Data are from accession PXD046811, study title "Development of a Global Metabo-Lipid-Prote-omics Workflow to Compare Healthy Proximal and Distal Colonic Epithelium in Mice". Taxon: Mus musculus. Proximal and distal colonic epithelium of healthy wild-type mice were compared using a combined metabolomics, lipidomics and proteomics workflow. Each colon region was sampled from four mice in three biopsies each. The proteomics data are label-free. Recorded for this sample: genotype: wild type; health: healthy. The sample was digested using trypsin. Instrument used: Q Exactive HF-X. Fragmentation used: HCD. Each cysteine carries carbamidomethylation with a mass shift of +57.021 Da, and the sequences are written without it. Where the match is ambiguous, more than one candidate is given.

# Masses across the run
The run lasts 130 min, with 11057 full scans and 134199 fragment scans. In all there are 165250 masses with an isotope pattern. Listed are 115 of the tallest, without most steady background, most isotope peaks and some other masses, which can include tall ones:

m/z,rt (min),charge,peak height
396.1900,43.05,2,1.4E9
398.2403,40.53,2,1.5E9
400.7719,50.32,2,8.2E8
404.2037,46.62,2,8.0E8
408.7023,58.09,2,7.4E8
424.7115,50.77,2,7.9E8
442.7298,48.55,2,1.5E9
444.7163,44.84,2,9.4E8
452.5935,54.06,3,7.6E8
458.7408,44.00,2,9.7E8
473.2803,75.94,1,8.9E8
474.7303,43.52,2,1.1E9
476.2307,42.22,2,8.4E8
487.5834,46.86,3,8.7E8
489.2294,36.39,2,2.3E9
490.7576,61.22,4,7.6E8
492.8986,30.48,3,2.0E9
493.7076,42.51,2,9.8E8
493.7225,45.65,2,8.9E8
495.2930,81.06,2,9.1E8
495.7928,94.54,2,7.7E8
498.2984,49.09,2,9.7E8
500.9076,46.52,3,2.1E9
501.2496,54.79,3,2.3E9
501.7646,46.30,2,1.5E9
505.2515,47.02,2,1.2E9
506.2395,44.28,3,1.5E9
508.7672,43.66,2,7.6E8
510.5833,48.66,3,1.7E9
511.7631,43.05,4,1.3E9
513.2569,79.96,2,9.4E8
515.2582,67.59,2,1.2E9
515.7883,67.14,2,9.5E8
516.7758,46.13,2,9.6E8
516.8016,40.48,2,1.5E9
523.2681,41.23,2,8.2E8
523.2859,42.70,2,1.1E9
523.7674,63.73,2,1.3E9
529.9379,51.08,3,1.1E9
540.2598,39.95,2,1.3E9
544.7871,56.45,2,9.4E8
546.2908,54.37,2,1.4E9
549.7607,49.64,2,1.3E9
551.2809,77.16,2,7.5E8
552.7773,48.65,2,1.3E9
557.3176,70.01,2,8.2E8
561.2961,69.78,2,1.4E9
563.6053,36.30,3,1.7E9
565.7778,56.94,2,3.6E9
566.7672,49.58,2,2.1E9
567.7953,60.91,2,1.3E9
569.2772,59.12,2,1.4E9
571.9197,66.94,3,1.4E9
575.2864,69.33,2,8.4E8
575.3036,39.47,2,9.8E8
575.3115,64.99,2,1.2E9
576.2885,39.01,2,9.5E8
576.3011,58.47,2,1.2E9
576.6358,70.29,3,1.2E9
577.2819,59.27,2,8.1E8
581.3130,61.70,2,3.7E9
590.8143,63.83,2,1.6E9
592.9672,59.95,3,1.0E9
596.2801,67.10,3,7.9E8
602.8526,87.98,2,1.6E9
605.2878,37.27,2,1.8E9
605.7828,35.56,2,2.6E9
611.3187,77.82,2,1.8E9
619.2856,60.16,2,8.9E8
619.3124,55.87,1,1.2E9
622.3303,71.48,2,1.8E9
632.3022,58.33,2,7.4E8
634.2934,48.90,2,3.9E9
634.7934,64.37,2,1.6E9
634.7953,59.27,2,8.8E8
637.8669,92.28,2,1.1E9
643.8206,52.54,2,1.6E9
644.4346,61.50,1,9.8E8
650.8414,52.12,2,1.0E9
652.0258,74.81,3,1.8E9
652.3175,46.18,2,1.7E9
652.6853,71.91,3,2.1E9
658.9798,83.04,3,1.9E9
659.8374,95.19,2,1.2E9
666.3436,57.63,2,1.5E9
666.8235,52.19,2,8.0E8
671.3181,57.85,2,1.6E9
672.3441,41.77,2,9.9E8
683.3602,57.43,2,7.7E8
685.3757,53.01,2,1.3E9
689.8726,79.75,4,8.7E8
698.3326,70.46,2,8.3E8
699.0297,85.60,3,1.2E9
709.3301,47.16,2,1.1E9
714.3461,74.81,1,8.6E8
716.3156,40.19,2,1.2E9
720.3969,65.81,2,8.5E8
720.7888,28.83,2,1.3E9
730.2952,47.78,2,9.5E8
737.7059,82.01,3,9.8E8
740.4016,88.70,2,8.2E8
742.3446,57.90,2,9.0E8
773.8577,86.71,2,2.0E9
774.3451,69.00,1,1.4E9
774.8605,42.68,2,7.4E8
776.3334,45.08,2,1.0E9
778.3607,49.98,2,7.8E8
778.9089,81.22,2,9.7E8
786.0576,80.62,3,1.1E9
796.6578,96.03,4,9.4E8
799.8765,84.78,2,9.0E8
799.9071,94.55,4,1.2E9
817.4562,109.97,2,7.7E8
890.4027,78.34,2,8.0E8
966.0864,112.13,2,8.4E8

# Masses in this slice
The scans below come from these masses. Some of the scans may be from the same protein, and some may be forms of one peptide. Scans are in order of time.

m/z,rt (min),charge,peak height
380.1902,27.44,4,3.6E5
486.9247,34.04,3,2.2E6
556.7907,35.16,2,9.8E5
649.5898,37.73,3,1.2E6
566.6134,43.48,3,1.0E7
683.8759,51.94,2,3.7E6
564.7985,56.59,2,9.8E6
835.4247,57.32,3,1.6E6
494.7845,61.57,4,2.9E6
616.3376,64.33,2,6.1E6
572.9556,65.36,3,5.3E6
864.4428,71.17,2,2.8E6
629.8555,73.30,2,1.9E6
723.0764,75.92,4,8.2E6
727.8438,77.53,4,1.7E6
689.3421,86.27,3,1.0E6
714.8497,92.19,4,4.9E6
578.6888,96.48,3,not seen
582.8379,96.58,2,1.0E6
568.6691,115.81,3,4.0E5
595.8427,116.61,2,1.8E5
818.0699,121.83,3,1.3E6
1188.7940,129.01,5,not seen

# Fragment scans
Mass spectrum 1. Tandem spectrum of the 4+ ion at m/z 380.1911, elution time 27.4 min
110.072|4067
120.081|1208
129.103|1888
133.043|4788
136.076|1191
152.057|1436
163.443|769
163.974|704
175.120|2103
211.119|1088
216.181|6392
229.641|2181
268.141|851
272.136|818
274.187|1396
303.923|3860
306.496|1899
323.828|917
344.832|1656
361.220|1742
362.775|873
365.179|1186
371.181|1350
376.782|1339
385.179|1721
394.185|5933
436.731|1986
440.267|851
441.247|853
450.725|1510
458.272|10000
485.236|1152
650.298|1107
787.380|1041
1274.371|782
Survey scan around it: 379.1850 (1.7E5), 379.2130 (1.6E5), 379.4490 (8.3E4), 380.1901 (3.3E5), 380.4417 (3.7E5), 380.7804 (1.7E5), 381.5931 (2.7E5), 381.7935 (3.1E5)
Annotated peaks:
110.072 imm(H)
133.043 imm(C(cam))
175.120 y(1)
229.641 y(4)²⁺
272.136 b(2)
274.187 y(2)
361.220 y(3)
385.179 b(7)-H2O²⁺
394.185 b(7)²⁺
440.267 y(4)-H2O
441.247 y(4)-NH3
450.725 b(8)²⁺
458.272 y(4)
650.298 b(6)
Suggested sequence: DRPGHSHLCPSVR
Probability: 0.99

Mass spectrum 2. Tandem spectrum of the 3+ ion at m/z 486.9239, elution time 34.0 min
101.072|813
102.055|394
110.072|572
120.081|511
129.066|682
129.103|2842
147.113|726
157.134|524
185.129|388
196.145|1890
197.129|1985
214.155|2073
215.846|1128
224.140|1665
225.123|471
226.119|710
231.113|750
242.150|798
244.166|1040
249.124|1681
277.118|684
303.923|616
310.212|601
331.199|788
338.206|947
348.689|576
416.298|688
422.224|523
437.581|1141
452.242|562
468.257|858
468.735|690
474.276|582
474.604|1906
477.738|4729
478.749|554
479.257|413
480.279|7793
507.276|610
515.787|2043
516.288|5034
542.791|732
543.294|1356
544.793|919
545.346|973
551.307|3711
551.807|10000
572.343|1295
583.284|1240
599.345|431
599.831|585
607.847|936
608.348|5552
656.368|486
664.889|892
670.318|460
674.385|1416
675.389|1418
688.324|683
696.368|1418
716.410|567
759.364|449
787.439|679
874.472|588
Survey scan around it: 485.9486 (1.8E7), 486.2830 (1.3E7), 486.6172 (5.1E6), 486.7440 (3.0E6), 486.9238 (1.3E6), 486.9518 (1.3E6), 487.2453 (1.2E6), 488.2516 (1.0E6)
Annotated peaks:
102.055 a(1)
129.103 y(1)-H2O
147.113 y(1)
416.298 y(3)
507.276 y(8)-NH3²⁺
515.787 y(8)²⁺
545.346 y(4)
607.847 y(10)²⁺
656.368 y(5)-H2O
674.385 y(5)
874.472 y(7)
Suggested sequence: EDALRAEEELRK
Probability: 0.90
Further peaks fit a co-eluting peptide: EFIDHSPK, 2+, precursor 486.74. Ions: y(2) 244.166, b(2) 277.118, y(3) 331.199, y(4) 468.257, y(5) 583.284, y(6) 696.368

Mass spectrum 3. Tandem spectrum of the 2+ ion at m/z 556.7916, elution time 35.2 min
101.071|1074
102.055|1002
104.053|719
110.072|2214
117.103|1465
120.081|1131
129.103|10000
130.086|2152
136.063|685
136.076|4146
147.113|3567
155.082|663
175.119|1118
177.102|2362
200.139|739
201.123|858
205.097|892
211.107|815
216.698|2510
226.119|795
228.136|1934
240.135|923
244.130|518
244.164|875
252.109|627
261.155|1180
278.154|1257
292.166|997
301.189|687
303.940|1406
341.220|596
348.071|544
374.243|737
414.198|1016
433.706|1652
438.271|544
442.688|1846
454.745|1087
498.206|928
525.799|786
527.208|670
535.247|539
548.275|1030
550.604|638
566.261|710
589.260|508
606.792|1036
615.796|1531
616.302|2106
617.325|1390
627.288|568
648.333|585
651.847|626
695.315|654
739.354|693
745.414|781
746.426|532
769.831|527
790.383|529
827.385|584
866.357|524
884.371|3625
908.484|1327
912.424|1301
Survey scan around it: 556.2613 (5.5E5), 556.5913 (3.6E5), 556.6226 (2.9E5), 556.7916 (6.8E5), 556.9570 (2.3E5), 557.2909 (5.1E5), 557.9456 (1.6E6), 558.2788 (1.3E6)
Annotated peaks:
101.071 imm(Q)
120.081 imm(F)
129.103 y(1)-H2O
130.086 y(1)-NH3
136.076 imm(Y)
147.113 y(1)
177.102 a(2)
205.097 b(2)
244.130 y(2)-NH3
261.155 y(2)
374.243 y(3)
454.745 y(7)²⁺
535.247 int. YKQD
548.275 prec-NH3²⁺
617.325 y(5)
745.414 y(6)
908.484 y(7)
Suggested sequence: GFYKQDINK
Probability: 0.99

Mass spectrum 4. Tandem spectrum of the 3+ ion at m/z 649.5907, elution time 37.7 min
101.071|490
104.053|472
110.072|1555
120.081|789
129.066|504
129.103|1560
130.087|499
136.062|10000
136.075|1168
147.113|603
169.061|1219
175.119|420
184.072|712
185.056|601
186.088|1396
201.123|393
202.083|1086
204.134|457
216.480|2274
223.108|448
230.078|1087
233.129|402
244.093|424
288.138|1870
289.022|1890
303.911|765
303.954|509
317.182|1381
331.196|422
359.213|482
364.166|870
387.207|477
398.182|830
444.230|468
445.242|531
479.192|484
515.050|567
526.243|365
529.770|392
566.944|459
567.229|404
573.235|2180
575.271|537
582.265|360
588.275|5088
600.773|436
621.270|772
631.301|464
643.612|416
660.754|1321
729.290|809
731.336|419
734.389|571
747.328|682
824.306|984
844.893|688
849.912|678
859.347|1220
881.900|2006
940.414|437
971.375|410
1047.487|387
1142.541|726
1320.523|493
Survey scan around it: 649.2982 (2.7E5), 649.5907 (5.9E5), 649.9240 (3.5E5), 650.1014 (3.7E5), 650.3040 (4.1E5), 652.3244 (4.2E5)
Annotated peaks:
110.072 imm(H)
120.081 imm(F)
129.103 y(1)-H2O
130.087 y(1)-NH3
136.075 imm(Y)
147.113 y(1)
202.083 a(2)
204.134 y(2)
230.078 b(2)
364.166 y(3)
398.182 int. PYH
479.192 y(4)
573.235 y(14)³⁺
660.754 y(11)²⁺
729.290 y(12)²⁺
747.328 int. PYHPDH
824.306 y(7)
859.347 y(14)²⁺
971.375 y(8)
1320.523 y(11)
Suggested sequence: NDPYHPDHFNCAN(deam)CGK
Probability: 0.95
Other contenders: NDPYHPDHFN(deam)CANCGK 0.05

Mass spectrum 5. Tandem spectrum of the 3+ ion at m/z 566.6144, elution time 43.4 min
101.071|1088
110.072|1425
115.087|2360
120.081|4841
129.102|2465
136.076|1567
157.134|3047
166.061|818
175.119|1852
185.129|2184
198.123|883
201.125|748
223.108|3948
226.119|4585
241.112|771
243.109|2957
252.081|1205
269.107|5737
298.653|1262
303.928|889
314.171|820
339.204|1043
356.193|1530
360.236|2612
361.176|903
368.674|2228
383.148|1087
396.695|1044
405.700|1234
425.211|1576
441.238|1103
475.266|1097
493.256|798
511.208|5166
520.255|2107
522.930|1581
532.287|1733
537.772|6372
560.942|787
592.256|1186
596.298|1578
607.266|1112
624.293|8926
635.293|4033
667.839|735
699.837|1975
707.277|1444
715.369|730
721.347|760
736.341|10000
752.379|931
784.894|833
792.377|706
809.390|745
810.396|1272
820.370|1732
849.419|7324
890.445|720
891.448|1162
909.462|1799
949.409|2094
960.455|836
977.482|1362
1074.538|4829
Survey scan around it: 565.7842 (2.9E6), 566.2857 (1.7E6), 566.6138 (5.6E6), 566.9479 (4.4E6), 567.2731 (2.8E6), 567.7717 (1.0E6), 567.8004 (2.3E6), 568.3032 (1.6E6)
Annotated peaks:
101.071 imm(Q)
110.072 imm(H)
175.119 y(1)
198.123 int. PQ-CO
226.119 int. PQ
241.112 a(2)
243.109 int. NQ
269.107 b(2)
339.204 int. QIP
356.193 int. NQI
360.236 y(3)
361.176 b(6)²⁺
368.674 y(6)²⁺
383.148 b(3)
425.211 b(7)²⁺
475.266 y(4)
493.256 int. HNQI
511.208 b(4)
522.930 y(13)³⁺
537.772 y(9)²⁺
560.942 prec-NH3³⁺
596.298 a(5)
607.266 b(5)-NH3
624.293 b(5)
635.293 y(5)
715.369 y(12)²⁺
721.347 b(6)
736.341 y(6)
849.419 prec²⁺
960.455 y(8)-NH3
977.482 y(8)
1074.538 y(9)
Suggested sequence: MHNQIPQITCDGKR
Probability: 0.99

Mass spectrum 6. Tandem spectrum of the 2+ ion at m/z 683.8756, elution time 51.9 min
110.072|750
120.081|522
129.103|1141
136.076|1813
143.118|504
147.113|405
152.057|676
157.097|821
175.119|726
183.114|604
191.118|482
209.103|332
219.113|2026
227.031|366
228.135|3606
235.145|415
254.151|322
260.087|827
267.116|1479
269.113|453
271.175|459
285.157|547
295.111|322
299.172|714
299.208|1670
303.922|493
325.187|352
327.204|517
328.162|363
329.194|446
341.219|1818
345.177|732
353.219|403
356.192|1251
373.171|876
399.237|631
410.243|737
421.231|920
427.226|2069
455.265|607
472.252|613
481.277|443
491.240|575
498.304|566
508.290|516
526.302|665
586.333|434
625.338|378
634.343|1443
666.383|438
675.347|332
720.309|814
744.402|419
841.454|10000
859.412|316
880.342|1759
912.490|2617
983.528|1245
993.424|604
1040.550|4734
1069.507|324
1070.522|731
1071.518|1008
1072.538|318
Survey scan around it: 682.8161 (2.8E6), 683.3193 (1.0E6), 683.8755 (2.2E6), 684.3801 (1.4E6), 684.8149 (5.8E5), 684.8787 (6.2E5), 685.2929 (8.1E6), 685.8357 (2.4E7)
Annotated peaks:
129.103 a(2)
157.097 b(2)
175.119 y(1)
228.135 b(3)
271.175 y(2)-NH3
285.157 int. GAVG
299.172 int. AVGA
299.208 a(4)
327.204 b(4)
421.231 y(9)²⁺
455.265 b(6)
498.304 a(7)
508.290 b(7)-H2O
526.302 b(7)
586.333 y(6)
625.338 y(15)-H2O²⁺
634.343 y(15)²⁺
744.402 y(8)
841.454 y(9)
912.490 y(10)
983.528 y(11)
1040.550 y(12)
Suggested sequence: VGAVGAAPGTGSGPLR
Probability: 0.99

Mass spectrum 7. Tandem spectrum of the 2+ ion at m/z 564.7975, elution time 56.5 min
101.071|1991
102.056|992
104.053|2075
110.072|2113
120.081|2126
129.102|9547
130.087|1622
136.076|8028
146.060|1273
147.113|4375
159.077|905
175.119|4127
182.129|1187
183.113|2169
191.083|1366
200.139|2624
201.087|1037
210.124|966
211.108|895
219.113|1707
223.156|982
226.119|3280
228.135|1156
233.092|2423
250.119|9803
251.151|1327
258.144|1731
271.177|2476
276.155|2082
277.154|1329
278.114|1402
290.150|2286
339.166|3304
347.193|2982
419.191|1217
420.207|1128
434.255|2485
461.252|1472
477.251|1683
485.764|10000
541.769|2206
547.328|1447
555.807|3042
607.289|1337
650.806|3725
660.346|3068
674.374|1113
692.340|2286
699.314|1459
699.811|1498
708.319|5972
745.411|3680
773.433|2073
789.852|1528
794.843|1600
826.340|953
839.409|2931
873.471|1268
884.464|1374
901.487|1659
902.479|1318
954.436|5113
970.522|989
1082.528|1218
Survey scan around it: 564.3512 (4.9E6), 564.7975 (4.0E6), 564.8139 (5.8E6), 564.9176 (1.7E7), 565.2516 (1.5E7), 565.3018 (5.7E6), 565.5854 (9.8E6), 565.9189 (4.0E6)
Annotated peaks:
101.071 imm(Q)
129.102 y(1)-H2O
130.087 y(1)-NH3
147.113 y(1)
159.077 b(2)
228.135 a(3)
477.251 y(9)-NH3²⁺
485.764 y(9)²⁺
674.374 y(6)
745.411 y(7)
873.471 y(8)
970.522 y(9)
Suggested sequence: ASPQAADLLDK
Probability: 0.99
Further peaks fit a co-eluting peptide: QVQLAQWQK, 2+, precursor 564.81. Ions: y(3) 461.252, y(5) 660.346, y(6) 773.433, y(7) 901.487

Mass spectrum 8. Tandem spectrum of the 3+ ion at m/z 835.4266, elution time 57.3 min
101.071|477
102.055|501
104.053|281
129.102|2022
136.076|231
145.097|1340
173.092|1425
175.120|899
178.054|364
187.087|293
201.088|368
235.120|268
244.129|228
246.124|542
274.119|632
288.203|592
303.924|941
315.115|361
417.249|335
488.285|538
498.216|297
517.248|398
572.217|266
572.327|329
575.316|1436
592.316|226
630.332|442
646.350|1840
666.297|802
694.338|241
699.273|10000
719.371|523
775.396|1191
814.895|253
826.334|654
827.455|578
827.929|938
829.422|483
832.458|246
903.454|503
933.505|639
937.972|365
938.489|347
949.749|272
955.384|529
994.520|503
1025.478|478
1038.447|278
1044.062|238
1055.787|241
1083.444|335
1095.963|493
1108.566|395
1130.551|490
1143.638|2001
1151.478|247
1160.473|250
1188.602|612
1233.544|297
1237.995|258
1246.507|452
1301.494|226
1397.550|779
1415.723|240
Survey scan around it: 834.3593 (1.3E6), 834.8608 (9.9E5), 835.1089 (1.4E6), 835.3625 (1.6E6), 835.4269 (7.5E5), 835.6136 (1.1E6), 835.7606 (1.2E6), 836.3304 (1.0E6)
Annotated peaks:
101.071 imm(Q)
102.055 imm(E)
175.120 y(1)
517.248 b(4)
572.327 y(10)²⁺
630.332 b(5)
719.371 y(6)
829.422 prec-H2O³⁺
832.458 y(7)
933.505 y(8)
937.972 y(16)²⁺
994.520 y(17)²⁺
1044.062 y(18)²⁺
1108.566 y(19)²⁺
1143.638 y(10)
1188.602 y(20)²⁺
1233.544 b(10)
Suggested sequence: KCEVLCNQSNKPITLTVEQSR
Probability: 0.99
Further peaks fit a co-eluting peptide: SWPGCQECPACYR, 2+, precursor 835.83. Ions: b(2) 274.119, y(3) 498.216, y(6) 826.334, y(7) 955.384, y(8) 1083.444, y(11) 1397.550

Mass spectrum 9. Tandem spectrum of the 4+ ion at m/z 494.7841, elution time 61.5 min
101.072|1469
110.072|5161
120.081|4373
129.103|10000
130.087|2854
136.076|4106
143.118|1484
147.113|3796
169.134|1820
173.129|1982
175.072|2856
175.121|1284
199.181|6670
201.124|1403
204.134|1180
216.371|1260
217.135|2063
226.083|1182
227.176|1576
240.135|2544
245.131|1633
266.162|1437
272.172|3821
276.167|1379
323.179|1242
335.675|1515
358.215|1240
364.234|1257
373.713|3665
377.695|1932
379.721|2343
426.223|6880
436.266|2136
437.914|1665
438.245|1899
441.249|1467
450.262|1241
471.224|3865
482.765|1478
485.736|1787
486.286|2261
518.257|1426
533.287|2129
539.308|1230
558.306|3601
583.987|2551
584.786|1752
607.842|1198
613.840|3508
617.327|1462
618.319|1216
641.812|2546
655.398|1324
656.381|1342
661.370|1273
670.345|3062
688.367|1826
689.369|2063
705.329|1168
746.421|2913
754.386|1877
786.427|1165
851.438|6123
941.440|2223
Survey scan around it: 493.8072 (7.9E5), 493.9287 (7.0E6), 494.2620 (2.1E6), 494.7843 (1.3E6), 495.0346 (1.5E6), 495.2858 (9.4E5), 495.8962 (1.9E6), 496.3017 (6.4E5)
Annotated peaks:
101.072 imm(Q)
110.072 imm(H)
120.081 imm(F)
129.103 y(1)-H2O
130.087 y(1)-NH3
136.076 imm(Y)
147.113 y(1)
199.181 a(2)
227.176 b(2)
358.215 int. PFI
364.234 b(3)
377.695 y(6)²⁺
426.223 y(7)²⁺
438.245 y(14)⁴⁺
441.249 y(11)³⁺
450.262 b(7)²⁺
471.224 int. QQVD
482.765 y(8)²⁺
539.308 y(9)²⁺
583.987 y(14)³⁺
617.327 y(5)
655.398 b(5)
661.370 y(11)²⁺
705.329 int. PHQQVD
754.386 y(6)
851.438 y(7)
Suggested sequence: LLHKYPFILPHQQVDK
Probability: 0.99

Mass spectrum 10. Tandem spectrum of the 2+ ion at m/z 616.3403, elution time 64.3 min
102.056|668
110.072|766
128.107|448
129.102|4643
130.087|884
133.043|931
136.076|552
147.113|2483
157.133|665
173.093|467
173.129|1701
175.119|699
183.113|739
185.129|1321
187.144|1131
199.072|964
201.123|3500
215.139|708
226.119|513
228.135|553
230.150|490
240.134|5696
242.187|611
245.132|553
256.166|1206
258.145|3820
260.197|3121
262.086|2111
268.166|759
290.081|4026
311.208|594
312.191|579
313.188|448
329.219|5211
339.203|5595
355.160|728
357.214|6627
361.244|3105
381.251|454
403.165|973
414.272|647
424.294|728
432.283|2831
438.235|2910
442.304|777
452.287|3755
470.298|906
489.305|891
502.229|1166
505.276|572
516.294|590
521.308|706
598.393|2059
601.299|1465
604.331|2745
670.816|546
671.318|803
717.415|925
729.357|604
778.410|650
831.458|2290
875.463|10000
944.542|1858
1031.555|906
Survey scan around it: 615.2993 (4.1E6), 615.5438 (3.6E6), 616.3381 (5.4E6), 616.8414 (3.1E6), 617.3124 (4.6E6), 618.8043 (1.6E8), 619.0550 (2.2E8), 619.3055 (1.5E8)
Annotated peaks:
102.056 imm(E)
129.102 y(1)-H2O
130.087 y(1)-NH3
147.113 y(1)
173.129 a(2)
183.113 b(2)-H2O
201.123 b(2)
226.119 int. PGA
228.135 int. VQ
230.150 a(3)
240.134 b(3)-H2O
258.145 b(3)
329.219 a(4)
339.203 b(4)-H2O
355.160 int. PGAE
357.214 b(4)
438.235 y(8)²⁺
502.229 int. PGAEF
521.308 y(4)
601.299 int. PGAEFV
778.410 y(7)
875.463 y(8)
1031.555 y(10)
Suggested sequence: VTGVPGAEFVQK
Probability: 0.99

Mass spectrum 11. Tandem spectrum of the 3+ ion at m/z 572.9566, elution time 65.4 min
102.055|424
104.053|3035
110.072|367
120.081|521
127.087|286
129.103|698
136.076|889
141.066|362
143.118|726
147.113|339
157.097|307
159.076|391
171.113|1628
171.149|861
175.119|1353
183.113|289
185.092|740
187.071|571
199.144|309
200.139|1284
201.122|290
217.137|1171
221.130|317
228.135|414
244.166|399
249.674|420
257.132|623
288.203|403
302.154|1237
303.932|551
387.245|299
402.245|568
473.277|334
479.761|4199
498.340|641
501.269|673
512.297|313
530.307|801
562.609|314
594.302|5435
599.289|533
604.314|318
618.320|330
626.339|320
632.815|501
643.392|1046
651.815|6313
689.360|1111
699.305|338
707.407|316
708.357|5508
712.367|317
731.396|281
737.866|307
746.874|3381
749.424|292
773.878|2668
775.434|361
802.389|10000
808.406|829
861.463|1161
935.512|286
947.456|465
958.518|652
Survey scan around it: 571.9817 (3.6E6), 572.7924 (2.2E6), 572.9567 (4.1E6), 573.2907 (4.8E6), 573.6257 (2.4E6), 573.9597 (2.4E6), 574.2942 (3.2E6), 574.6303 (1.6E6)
Annotated peaks:
102.055 imm(E)
104.053 imm(M)
143.118 a(2)
171.113 b(2)
171.149 int. VV-CO
175.119 y(1)
199.144 int. VV
302.154 b(3)
501.269 y(8)²⁺
512.297 y(4)-NH3
594.302 y(10)²⁺
626.339 y(5)-NH3
651.815 y(11)²⁺
708.357 y(12)²⁺
773.878 y(13)²⁺
802.389 y(14)²⁺
Suggested sequence: IGMIDGECVVNPTRR
Probability: 0.99
Further peaks fit a co-eluting peptide: ADPSMLQNLR, 2+, precursor 572.79. Ions: b(2) 187.071, y(2) 288.203, y(3) 402.245, y(4) 530.307, y(5) 643.392, y(7) 861.463, y(8) 958.518

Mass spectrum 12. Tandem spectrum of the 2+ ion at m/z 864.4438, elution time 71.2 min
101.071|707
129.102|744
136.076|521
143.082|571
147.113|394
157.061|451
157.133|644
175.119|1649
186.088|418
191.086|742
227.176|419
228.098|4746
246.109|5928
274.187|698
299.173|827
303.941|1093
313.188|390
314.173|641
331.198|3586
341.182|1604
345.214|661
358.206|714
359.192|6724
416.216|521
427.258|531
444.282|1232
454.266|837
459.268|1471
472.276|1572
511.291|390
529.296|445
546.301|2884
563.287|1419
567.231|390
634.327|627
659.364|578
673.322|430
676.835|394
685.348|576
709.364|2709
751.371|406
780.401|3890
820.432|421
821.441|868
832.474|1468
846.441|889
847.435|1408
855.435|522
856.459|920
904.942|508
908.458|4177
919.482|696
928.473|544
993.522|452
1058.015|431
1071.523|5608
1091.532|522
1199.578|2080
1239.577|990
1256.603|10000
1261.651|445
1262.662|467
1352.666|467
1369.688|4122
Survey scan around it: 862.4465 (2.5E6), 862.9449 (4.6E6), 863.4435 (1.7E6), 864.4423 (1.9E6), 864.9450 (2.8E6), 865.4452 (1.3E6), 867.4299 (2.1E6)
Annotated peaks:
101.071 imm(Q)
136.076 imm(Y)
157.061 b(2)-H2O
175.119 y(1)
186.088 int. GQ
227.176 int. IL
228.098 b(3)-H2O
246.109 b(3)
274.187 y(2)
299.173 int. LGQ
331.198 a(4)
341.182 b(4)-H2O
359.192 b(4)
444.282 a(5)
454.266 b(5)-H2O
459.268 y(4)
472.276 b(5)
511.291 b(6)-H2O
529.296 b(6)
546.301 y(5)
676.835 y(12)-NH3²⁺
685.348 y(12)²⁺
709.364 y(6)
780.401 y(7)
855.435 prec-H2O²⁺
908.458 y(8)
1071.523 y(9)
1199.578 y(10)
1239.577 y(11)-NH3
1256.603 y(11)
1352.666 y(12)-NH3
1369.688 y(12)
Suggested sequence: SSAILGQYQAYSGQVR
Probability: 0.99

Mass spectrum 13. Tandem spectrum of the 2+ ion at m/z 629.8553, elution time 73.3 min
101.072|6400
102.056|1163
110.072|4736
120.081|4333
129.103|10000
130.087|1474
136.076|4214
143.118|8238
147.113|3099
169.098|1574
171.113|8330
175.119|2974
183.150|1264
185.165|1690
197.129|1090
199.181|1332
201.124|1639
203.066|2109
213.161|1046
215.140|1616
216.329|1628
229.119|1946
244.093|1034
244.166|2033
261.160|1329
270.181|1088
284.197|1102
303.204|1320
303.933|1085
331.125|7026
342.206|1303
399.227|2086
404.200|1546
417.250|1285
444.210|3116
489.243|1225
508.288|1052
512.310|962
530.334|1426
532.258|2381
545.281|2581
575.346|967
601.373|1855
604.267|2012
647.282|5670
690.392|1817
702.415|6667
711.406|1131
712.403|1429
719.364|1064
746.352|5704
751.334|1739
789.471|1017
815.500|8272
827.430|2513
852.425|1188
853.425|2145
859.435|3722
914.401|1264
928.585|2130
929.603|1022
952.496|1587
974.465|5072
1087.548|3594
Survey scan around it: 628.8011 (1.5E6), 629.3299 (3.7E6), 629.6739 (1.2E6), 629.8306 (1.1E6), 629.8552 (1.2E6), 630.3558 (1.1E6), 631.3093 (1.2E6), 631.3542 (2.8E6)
Annotated peaks:
101.072 imm(Q)
129.103 y(1)-H2O
130.087 y(1)-NH3
147.113 y(1)
203.066 b(2)
303.204 y(3)
331.125 b(3)
417.250 y(4)
444.210 b(4)
530.334 y(5)
601.373 y(6)
702.415 y(7)
815.500 y(8)
928.585 y(9)
Suggested sequence: SDQIITAINGVK
Probability: 0.99

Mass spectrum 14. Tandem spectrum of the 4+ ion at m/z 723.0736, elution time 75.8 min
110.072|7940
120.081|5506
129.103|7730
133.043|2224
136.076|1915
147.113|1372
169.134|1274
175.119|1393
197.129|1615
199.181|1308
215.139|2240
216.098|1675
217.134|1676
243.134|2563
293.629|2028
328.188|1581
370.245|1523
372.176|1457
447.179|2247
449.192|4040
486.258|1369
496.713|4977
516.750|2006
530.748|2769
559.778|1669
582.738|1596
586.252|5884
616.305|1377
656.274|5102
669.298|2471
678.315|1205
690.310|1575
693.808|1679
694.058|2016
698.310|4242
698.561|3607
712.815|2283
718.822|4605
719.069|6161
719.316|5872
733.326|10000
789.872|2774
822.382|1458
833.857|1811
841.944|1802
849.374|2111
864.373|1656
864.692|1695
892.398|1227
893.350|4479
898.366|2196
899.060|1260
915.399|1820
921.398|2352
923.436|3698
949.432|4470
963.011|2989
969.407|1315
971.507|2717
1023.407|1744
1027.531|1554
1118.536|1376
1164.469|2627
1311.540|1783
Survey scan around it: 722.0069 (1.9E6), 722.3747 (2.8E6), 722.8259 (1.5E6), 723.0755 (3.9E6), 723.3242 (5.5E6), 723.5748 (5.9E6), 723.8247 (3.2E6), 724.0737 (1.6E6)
Annotated peaks:
110.072 imm(H)
120.081 imm(F)
133.043 imm(C(cam))
136.076 imm(Y)
175.119 y(1)
293.629 y(4)²⁺
370.245 b(4)
447.179 y(6)²⁺
449.192 y(3)
496.713 y(7)²⁺
530.748 b(9)²⁺
582.738 y(9)²⁺
586.252 y(4)
656.274 y(10)²⁺
669.298 b(11)²⁺
712.815 y(11)²⁺
718.822 prec-NH3⁴⁺
719.069 prec-NH3⁴⁺ M+1
719.316 prec-NH3⁴⁺ M+2
733.326 y(5)
789.872 b(13)²⁺
822.382 b(7)
833.857 y(13)²⁺
893.350 y(6)
915.399 y(14)²⁺
923.436 b(8)
949.432 b(16)²⁺
1164.469 y(9)
1311.540 y(10)
Suggested sequence: KGLAYCETHYNQLFGDVCFHCNR
Probability: 0.99

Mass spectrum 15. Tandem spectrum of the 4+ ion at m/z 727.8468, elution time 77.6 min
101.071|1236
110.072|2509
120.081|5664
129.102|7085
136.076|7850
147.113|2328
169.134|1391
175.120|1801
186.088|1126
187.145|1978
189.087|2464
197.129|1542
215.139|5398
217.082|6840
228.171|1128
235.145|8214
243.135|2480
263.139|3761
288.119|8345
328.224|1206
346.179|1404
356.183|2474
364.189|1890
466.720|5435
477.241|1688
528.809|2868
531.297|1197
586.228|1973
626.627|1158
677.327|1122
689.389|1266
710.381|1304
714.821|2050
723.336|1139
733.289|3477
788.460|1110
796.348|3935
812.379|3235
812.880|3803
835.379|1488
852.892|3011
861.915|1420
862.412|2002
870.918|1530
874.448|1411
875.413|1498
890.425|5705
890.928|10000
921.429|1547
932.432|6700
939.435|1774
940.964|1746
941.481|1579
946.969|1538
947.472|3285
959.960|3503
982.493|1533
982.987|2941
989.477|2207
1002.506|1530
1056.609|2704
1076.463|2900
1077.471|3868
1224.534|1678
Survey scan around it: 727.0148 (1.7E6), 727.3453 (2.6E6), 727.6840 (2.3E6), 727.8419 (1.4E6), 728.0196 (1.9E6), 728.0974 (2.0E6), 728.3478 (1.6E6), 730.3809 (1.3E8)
Annotated peaks:
110.072 imm(H)
120.081 imm(F)
175.120 y(1)
346.179 int. FPT
466.720 y(8)²⁺
586.228 b(5)
626.627 b(17)³⁺
714.821 b(13)-NH3²⁺
723.336 b(13)²⁺
733.289 b(6)
835.379 y(7)
862.412 y(23)³⁺
870.918 b(16)²⁺
932.432 y(8)
939.435 b(17)²⁺
989.477 y(18)²⁺
Suggested sequence: HGEDFFPTSNSLLHGTHVPSSEEIDR
Probability: 0.90

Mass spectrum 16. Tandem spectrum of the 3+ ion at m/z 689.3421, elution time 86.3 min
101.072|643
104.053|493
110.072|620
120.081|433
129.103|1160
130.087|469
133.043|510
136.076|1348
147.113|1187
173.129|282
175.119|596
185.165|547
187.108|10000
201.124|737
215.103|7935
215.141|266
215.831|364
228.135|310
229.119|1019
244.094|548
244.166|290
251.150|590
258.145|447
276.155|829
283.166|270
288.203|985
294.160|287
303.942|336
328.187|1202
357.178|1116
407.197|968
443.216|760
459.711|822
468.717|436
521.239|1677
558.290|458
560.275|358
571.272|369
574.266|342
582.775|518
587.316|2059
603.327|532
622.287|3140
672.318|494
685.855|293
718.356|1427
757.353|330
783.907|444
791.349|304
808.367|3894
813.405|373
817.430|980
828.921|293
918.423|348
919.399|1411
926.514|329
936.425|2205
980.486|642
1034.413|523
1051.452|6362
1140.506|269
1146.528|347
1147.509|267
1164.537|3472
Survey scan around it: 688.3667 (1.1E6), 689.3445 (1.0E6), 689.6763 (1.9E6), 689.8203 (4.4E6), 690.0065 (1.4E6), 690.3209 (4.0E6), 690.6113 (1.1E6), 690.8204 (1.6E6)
Annotated peaks:
104.053 imm(M)
133.043 imm(C(cam))
136.076 imm(Y)
175.119 y(1)
288.203 y(2)
294.160 y(5)²⁺
558.290 b(5)
587.316 y(5)
718.356 y(6)
813.405 b(8)
817.430 y(7)
980.486 y(8)
1140.506 y(9)
Suggested sequence: SDNKLPTGICYVMPSDLR
Probability: 0.90
Further peaks fit a co-eluting peptide: DVLDQWTNMEK, 2+, precursor 689.82. Ions: y(1) 147.113, b(2) 215.103, y(2) 276.155, b(3) 328.187, y(3) 407.197, b(4) 443.216, y(4) 521.239, b(5) 571.272, y(5) 622.287, b(6) 757.353, y(6) 808.367, y(7) 936.425, y(8) 1051.452, y(9) 1164.537

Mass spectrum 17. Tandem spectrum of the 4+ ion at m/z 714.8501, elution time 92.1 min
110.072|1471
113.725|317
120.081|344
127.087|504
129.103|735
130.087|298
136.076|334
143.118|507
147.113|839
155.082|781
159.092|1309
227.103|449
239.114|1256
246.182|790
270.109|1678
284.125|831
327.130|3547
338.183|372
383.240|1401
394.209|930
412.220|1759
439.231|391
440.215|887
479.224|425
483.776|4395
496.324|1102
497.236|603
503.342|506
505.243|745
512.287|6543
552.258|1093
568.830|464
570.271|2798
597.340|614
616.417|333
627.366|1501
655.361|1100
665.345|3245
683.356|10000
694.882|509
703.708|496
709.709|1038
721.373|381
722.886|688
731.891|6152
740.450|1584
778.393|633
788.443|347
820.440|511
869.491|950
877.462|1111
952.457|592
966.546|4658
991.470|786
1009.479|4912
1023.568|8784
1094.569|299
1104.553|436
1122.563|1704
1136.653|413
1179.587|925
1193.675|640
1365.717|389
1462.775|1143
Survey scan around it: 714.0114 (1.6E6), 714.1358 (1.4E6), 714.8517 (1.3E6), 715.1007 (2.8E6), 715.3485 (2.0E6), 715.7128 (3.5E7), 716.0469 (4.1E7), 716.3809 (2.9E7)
Annotated peaks:
136.076 imm(Y)
159.092 imm(W)
616.417 y(5)
694.882 y(12)²⁺
Suggested sequence: WGCETTGQAYWKPSSSWDLISLKR
Probability: 0.60
Further peaks fit a co-eluting peptide: HTVTMIPGDGIGPELMLHVK, 3+, precursor 715.71. Ions: y(1) 147.113, b(2) 239.114, y(2) 246.182, b(3) 338.183, y(3) 383.240, b(4) 439.231, y(4) 496.324, b(5) 570.271, y(5) 627.366, b(6) 683.356, y(6) 740.450, y(7) 869.491, b(9) 952.457, y(8) 966.546, b(10) 1009.479, y(9) 1023.568, b(11) 1122.563, y(10) 1136.653, b(12) 1179.587, y(11) 1193.675, y(13) 1365.717, y(14) 1462.775

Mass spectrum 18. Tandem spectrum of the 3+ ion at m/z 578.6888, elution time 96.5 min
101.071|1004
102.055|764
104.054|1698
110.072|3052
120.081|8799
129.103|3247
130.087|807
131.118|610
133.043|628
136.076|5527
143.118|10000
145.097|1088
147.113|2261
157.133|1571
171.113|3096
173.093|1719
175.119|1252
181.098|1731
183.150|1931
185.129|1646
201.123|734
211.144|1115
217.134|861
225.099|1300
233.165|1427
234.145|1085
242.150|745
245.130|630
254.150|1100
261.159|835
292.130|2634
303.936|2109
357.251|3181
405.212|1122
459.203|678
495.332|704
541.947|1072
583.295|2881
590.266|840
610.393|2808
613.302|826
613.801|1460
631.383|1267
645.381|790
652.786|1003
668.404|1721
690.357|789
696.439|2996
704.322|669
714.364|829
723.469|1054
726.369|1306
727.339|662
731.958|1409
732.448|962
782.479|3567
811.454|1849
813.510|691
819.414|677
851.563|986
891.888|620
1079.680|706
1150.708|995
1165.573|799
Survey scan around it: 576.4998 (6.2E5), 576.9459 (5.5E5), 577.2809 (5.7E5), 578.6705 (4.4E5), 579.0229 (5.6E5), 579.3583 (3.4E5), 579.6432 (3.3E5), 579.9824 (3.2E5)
Annotated peaks:
101.071 imm(Q)
129.103 y(1)-H2O
130.087 y(1)-NH3
143.118 a(2)
147.113 y(1)
171.113 b(2)
254.150 b(3)-H2O
357.251 y(3)
610.393 y(6)
631.383 y(12)-NH3²⁺
696.439 y(13)²⁺
723.469 y(7)
731.958 y(14)²⁺
782.479 y(15)²⁺
851.563 y(8)
1079.680 y(10)
1150.708 y(11)
Suggested sequence: GITALQADIKLPGVPIK
Probability: 0.99

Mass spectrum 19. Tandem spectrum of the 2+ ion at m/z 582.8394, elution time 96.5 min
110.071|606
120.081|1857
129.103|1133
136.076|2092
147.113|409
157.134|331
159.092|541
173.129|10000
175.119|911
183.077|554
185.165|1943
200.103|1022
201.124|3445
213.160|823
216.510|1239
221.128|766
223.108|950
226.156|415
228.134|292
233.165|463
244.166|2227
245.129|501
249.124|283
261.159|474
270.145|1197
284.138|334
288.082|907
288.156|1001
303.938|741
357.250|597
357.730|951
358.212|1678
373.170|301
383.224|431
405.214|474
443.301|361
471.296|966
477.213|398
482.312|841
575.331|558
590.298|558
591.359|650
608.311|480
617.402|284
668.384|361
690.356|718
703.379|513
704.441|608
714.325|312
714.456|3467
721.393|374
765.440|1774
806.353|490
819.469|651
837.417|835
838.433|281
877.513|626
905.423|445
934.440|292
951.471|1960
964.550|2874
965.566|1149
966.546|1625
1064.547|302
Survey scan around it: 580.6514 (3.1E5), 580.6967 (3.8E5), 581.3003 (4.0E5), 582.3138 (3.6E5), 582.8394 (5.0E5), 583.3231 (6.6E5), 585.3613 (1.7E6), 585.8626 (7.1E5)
Annotated peaks:
120.081 imm(F)
129.103 y(1)-H2O
136.076 imm(Y)
147.113 y(1)
173.129 a(2)
201.124 b(2)
226.156 y(2)-H2O
233.165 int. FL-CO
244.166 y(2)
245.129 int. PF
261.159 int. FL
270.145 b(3)-H2O
288.156 b(3)
357.250 y(3)
357.730 y(6)²⁺
358.212 int. PFL
471.296 int. PFLL
617.402 y(5)
714.456 y(6)
877.513 y(7)
964.550 y(8)
Suggested sequence: SLSYPFLLPK
Probability: 0.99

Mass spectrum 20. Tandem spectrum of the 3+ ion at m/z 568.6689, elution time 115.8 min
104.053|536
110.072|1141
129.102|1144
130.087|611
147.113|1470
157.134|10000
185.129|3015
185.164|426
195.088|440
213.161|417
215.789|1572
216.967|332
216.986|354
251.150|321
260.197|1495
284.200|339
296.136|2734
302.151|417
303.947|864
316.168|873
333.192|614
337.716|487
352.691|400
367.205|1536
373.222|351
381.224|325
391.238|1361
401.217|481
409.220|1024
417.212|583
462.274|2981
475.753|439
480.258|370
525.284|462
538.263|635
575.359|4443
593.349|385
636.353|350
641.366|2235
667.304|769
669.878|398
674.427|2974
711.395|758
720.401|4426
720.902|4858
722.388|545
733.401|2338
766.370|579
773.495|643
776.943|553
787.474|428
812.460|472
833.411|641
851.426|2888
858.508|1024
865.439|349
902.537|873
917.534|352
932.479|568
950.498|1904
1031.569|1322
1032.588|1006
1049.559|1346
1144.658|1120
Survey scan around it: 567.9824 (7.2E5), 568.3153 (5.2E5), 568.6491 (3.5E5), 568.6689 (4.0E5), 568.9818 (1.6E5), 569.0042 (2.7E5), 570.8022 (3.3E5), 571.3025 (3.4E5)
Annotated peaks:
129.102 y(1)-H2O
130.087 y(1)-NH3
147.113 y(1)
316.168 y(2)-NH3
333.192 y(2)
367.205 y(6)²⁺
636.353 y(5)
733.401 y(6)
787.474 b(7)
858.508 b(8)
917.534 y(8)
Suggested sequence: GKEFLVLALPGFVWK
Probability: 0.90

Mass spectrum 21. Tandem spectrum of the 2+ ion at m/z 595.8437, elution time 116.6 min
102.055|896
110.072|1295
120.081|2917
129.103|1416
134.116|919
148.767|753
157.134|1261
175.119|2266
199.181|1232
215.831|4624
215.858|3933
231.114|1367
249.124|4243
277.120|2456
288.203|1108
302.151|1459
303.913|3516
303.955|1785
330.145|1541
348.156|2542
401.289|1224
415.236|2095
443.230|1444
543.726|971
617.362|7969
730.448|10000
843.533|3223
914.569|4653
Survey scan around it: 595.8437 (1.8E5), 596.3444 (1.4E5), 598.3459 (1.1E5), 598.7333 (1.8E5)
Annotated peaks:
102.055 a(1)
120.081 imm(F)
175.119 y(1)
249.124 a(2)
277.120 b(2)
288.203 y(2)
330.145 b(3)-H2O
348.156 b(3)
401.289 y(3)
443.230 b(4)-H2O
617.362 y(5)
730.448 y(6)
843.533 y(7)
914.569 y(8)
Suggested sequence: EFAILSELLR
Probability: 0.99

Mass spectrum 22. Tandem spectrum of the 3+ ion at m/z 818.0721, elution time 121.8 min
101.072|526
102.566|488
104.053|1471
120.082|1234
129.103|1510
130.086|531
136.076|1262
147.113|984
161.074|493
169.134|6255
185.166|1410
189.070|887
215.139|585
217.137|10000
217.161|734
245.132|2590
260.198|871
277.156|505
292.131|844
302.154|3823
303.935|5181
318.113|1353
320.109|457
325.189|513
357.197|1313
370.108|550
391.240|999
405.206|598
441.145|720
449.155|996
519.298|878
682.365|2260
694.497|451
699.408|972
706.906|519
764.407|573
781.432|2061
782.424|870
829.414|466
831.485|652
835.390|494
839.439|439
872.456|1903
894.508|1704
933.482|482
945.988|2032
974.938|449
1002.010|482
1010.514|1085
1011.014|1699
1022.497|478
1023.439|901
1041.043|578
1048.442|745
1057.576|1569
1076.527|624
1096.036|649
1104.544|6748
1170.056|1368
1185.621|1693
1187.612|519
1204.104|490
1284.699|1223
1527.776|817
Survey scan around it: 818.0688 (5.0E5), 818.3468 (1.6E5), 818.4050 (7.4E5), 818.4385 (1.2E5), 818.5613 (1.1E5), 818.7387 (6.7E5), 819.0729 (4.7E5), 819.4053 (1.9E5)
Annotated peaks:
101.072 imm(Q)
104.053 imm(M)
120.082 imm(F)
129.103 y(1)-H2O
130.086 y(1)-NH3
136.076 imm(Y)
147.113 y(1)
161.074 int. MG-CO
189.070 int. MG
217.137 a(2)
245.132 b(2)
260.198 y(2)
277.156 int. YL
292.131 int. QY
302.154 b(3)
318.113 int. GME
320.109 int. MGM
391.240 y(3)
449.155 int. MGME
519.298 y(4)
682.365 y(5)
706.906 y(11)²⁺
764.407 y(12)²⁺
781.432 y(6)
872.456 y(14)²⁺
894.508 y(7)
945.988 y(15)²⁺
1002.010 y(16)-NH3²⁺
1010.514 y(16)²⁺
1011.014 y(16)²⁺ M+1
1022.497 b(17)-H2O²⁺
1057.576 y(8)
1096.036 y(18)-NH3²⁺
1104.544 y(18)²⁺
1170.056 y(19)²⁺
1185.621 y(9)
1284.699 y(10)
Suggested sequence: IMGMEFSEDKVQYLVYQMLK
Probability: 0.99

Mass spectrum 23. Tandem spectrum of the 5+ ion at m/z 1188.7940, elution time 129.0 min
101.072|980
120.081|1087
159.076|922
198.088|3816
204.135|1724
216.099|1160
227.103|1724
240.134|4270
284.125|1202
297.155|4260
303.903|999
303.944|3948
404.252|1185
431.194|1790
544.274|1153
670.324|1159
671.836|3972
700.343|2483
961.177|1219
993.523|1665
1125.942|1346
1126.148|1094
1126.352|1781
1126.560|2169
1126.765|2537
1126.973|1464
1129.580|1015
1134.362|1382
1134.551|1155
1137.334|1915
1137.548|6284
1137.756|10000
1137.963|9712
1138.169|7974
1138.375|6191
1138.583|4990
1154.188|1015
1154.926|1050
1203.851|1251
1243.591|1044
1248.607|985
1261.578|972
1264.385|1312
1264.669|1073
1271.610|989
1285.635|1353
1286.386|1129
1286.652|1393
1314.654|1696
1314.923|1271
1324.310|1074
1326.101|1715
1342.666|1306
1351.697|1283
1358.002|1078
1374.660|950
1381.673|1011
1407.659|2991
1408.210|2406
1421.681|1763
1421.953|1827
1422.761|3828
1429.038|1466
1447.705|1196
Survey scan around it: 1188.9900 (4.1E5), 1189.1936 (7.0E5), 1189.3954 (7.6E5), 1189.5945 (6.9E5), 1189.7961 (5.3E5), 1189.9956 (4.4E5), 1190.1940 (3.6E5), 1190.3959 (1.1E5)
Annotated peaks: none made
Suggested sequence: not identified

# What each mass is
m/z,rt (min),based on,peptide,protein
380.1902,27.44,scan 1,DRPGHSHLCPSVR,Rgl2
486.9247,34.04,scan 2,EDALRAEEELRK,Pld1
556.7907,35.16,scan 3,GFYKQDINK,Mapk13
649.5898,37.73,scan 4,NDPYHPDHFNCAN(deam)CGK (site uncertain),Lims1
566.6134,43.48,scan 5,MHNQIPQITCDGKR,Ddx1
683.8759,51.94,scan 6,VGAVGAAPGTGSGPLR,Hectd3
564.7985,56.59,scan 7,ASPQAADLLDK,Mapk13
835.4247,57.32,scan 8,KCEVLCNQSNKPITLTVEQSR,Tm9sf4
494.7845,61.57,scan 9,LLHKYPFILPHQQVDK,Mcts1 (or a close relative)
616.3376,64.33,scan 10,VTGVPGAEFVQK,Mapk13
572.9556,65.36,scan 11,IGMIDGECVVNPTRR,Pnpt1
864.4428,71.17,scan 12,SSAILGQYQAYSGQVR,H6pd
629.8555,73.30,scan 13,SDQIITAINGVK,Pnpt1
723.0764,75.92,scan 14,KGLAYCETHYNQLFGDVCFHCNR,Lims1
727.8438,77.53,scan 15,HGEDFFPTSNSLLHGTHVPSSEEIDR,Syf2
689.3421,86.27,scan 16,SDNKLPTGICYVMPSDLR,Itga4
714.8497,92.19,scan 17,WGCETTGQAYWKPSSSWDLISLKR (uncertain),"MLV-related proviral Env polyprotein (P10404), if the peptide is right"
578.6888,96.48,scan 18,GITALQADIKLPGVPIK,Pnpt1
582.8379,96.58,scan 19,SLSYPFLLPK,Pld1
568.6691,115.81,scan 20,GKEFLVLALPGFVWK,Hectd3
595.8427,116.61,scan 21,EFAILSELLR,Rgl2
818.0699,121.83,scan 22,IMGMEFSEDKVQYLVYQMLK,Mapk13
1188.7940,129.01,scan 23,unassigned,-

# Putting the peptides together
- Scans 1 and 21: 2 peptides of Ral guanine nucleotide dissociation stimulator-like 2 (Rgl2, Q61193). These scans cover residues 276-288 and 463-472 of its 778 residues.
- Scans 2 and 19: 2 peptides of Phospholipase D1 (Pld1, Q9Z280). These scans cover residues 713-722 and 1028-1039 of its 1074 residues.
- Scans 3, 7, 10 and 22: 4 peptides of Mitogen-activated protein kinase 13 (Mapk13, Q9Z1B7). These scans cover residues 8-16, 117-136, 238-249 and 277-287 of its 366 residues.
- Scans 4 and 14: 2 peptides of LIM and senescent cell antigen-like-containing domain protein 1 (Lims1, Q99JW4). These scans cover residues 151-166 and 235-257 of its 325 residues.
- Scans 6 and 20: 2 peptides of E3 ubiquitin-protein ligase HECTD3 (Hectd3, Q3U487). These scans cover residues 75-90 and 611-625 of its 861 residues.
- Scans 11, 13 and 18: 3 peptides of Polyribonucleotide nucleotidyltransferase 1, mitochondrial (Pnpt1, Q8K1R3). These scans cover residues 193-207, 408-419 and 553-569 of its 783 residues.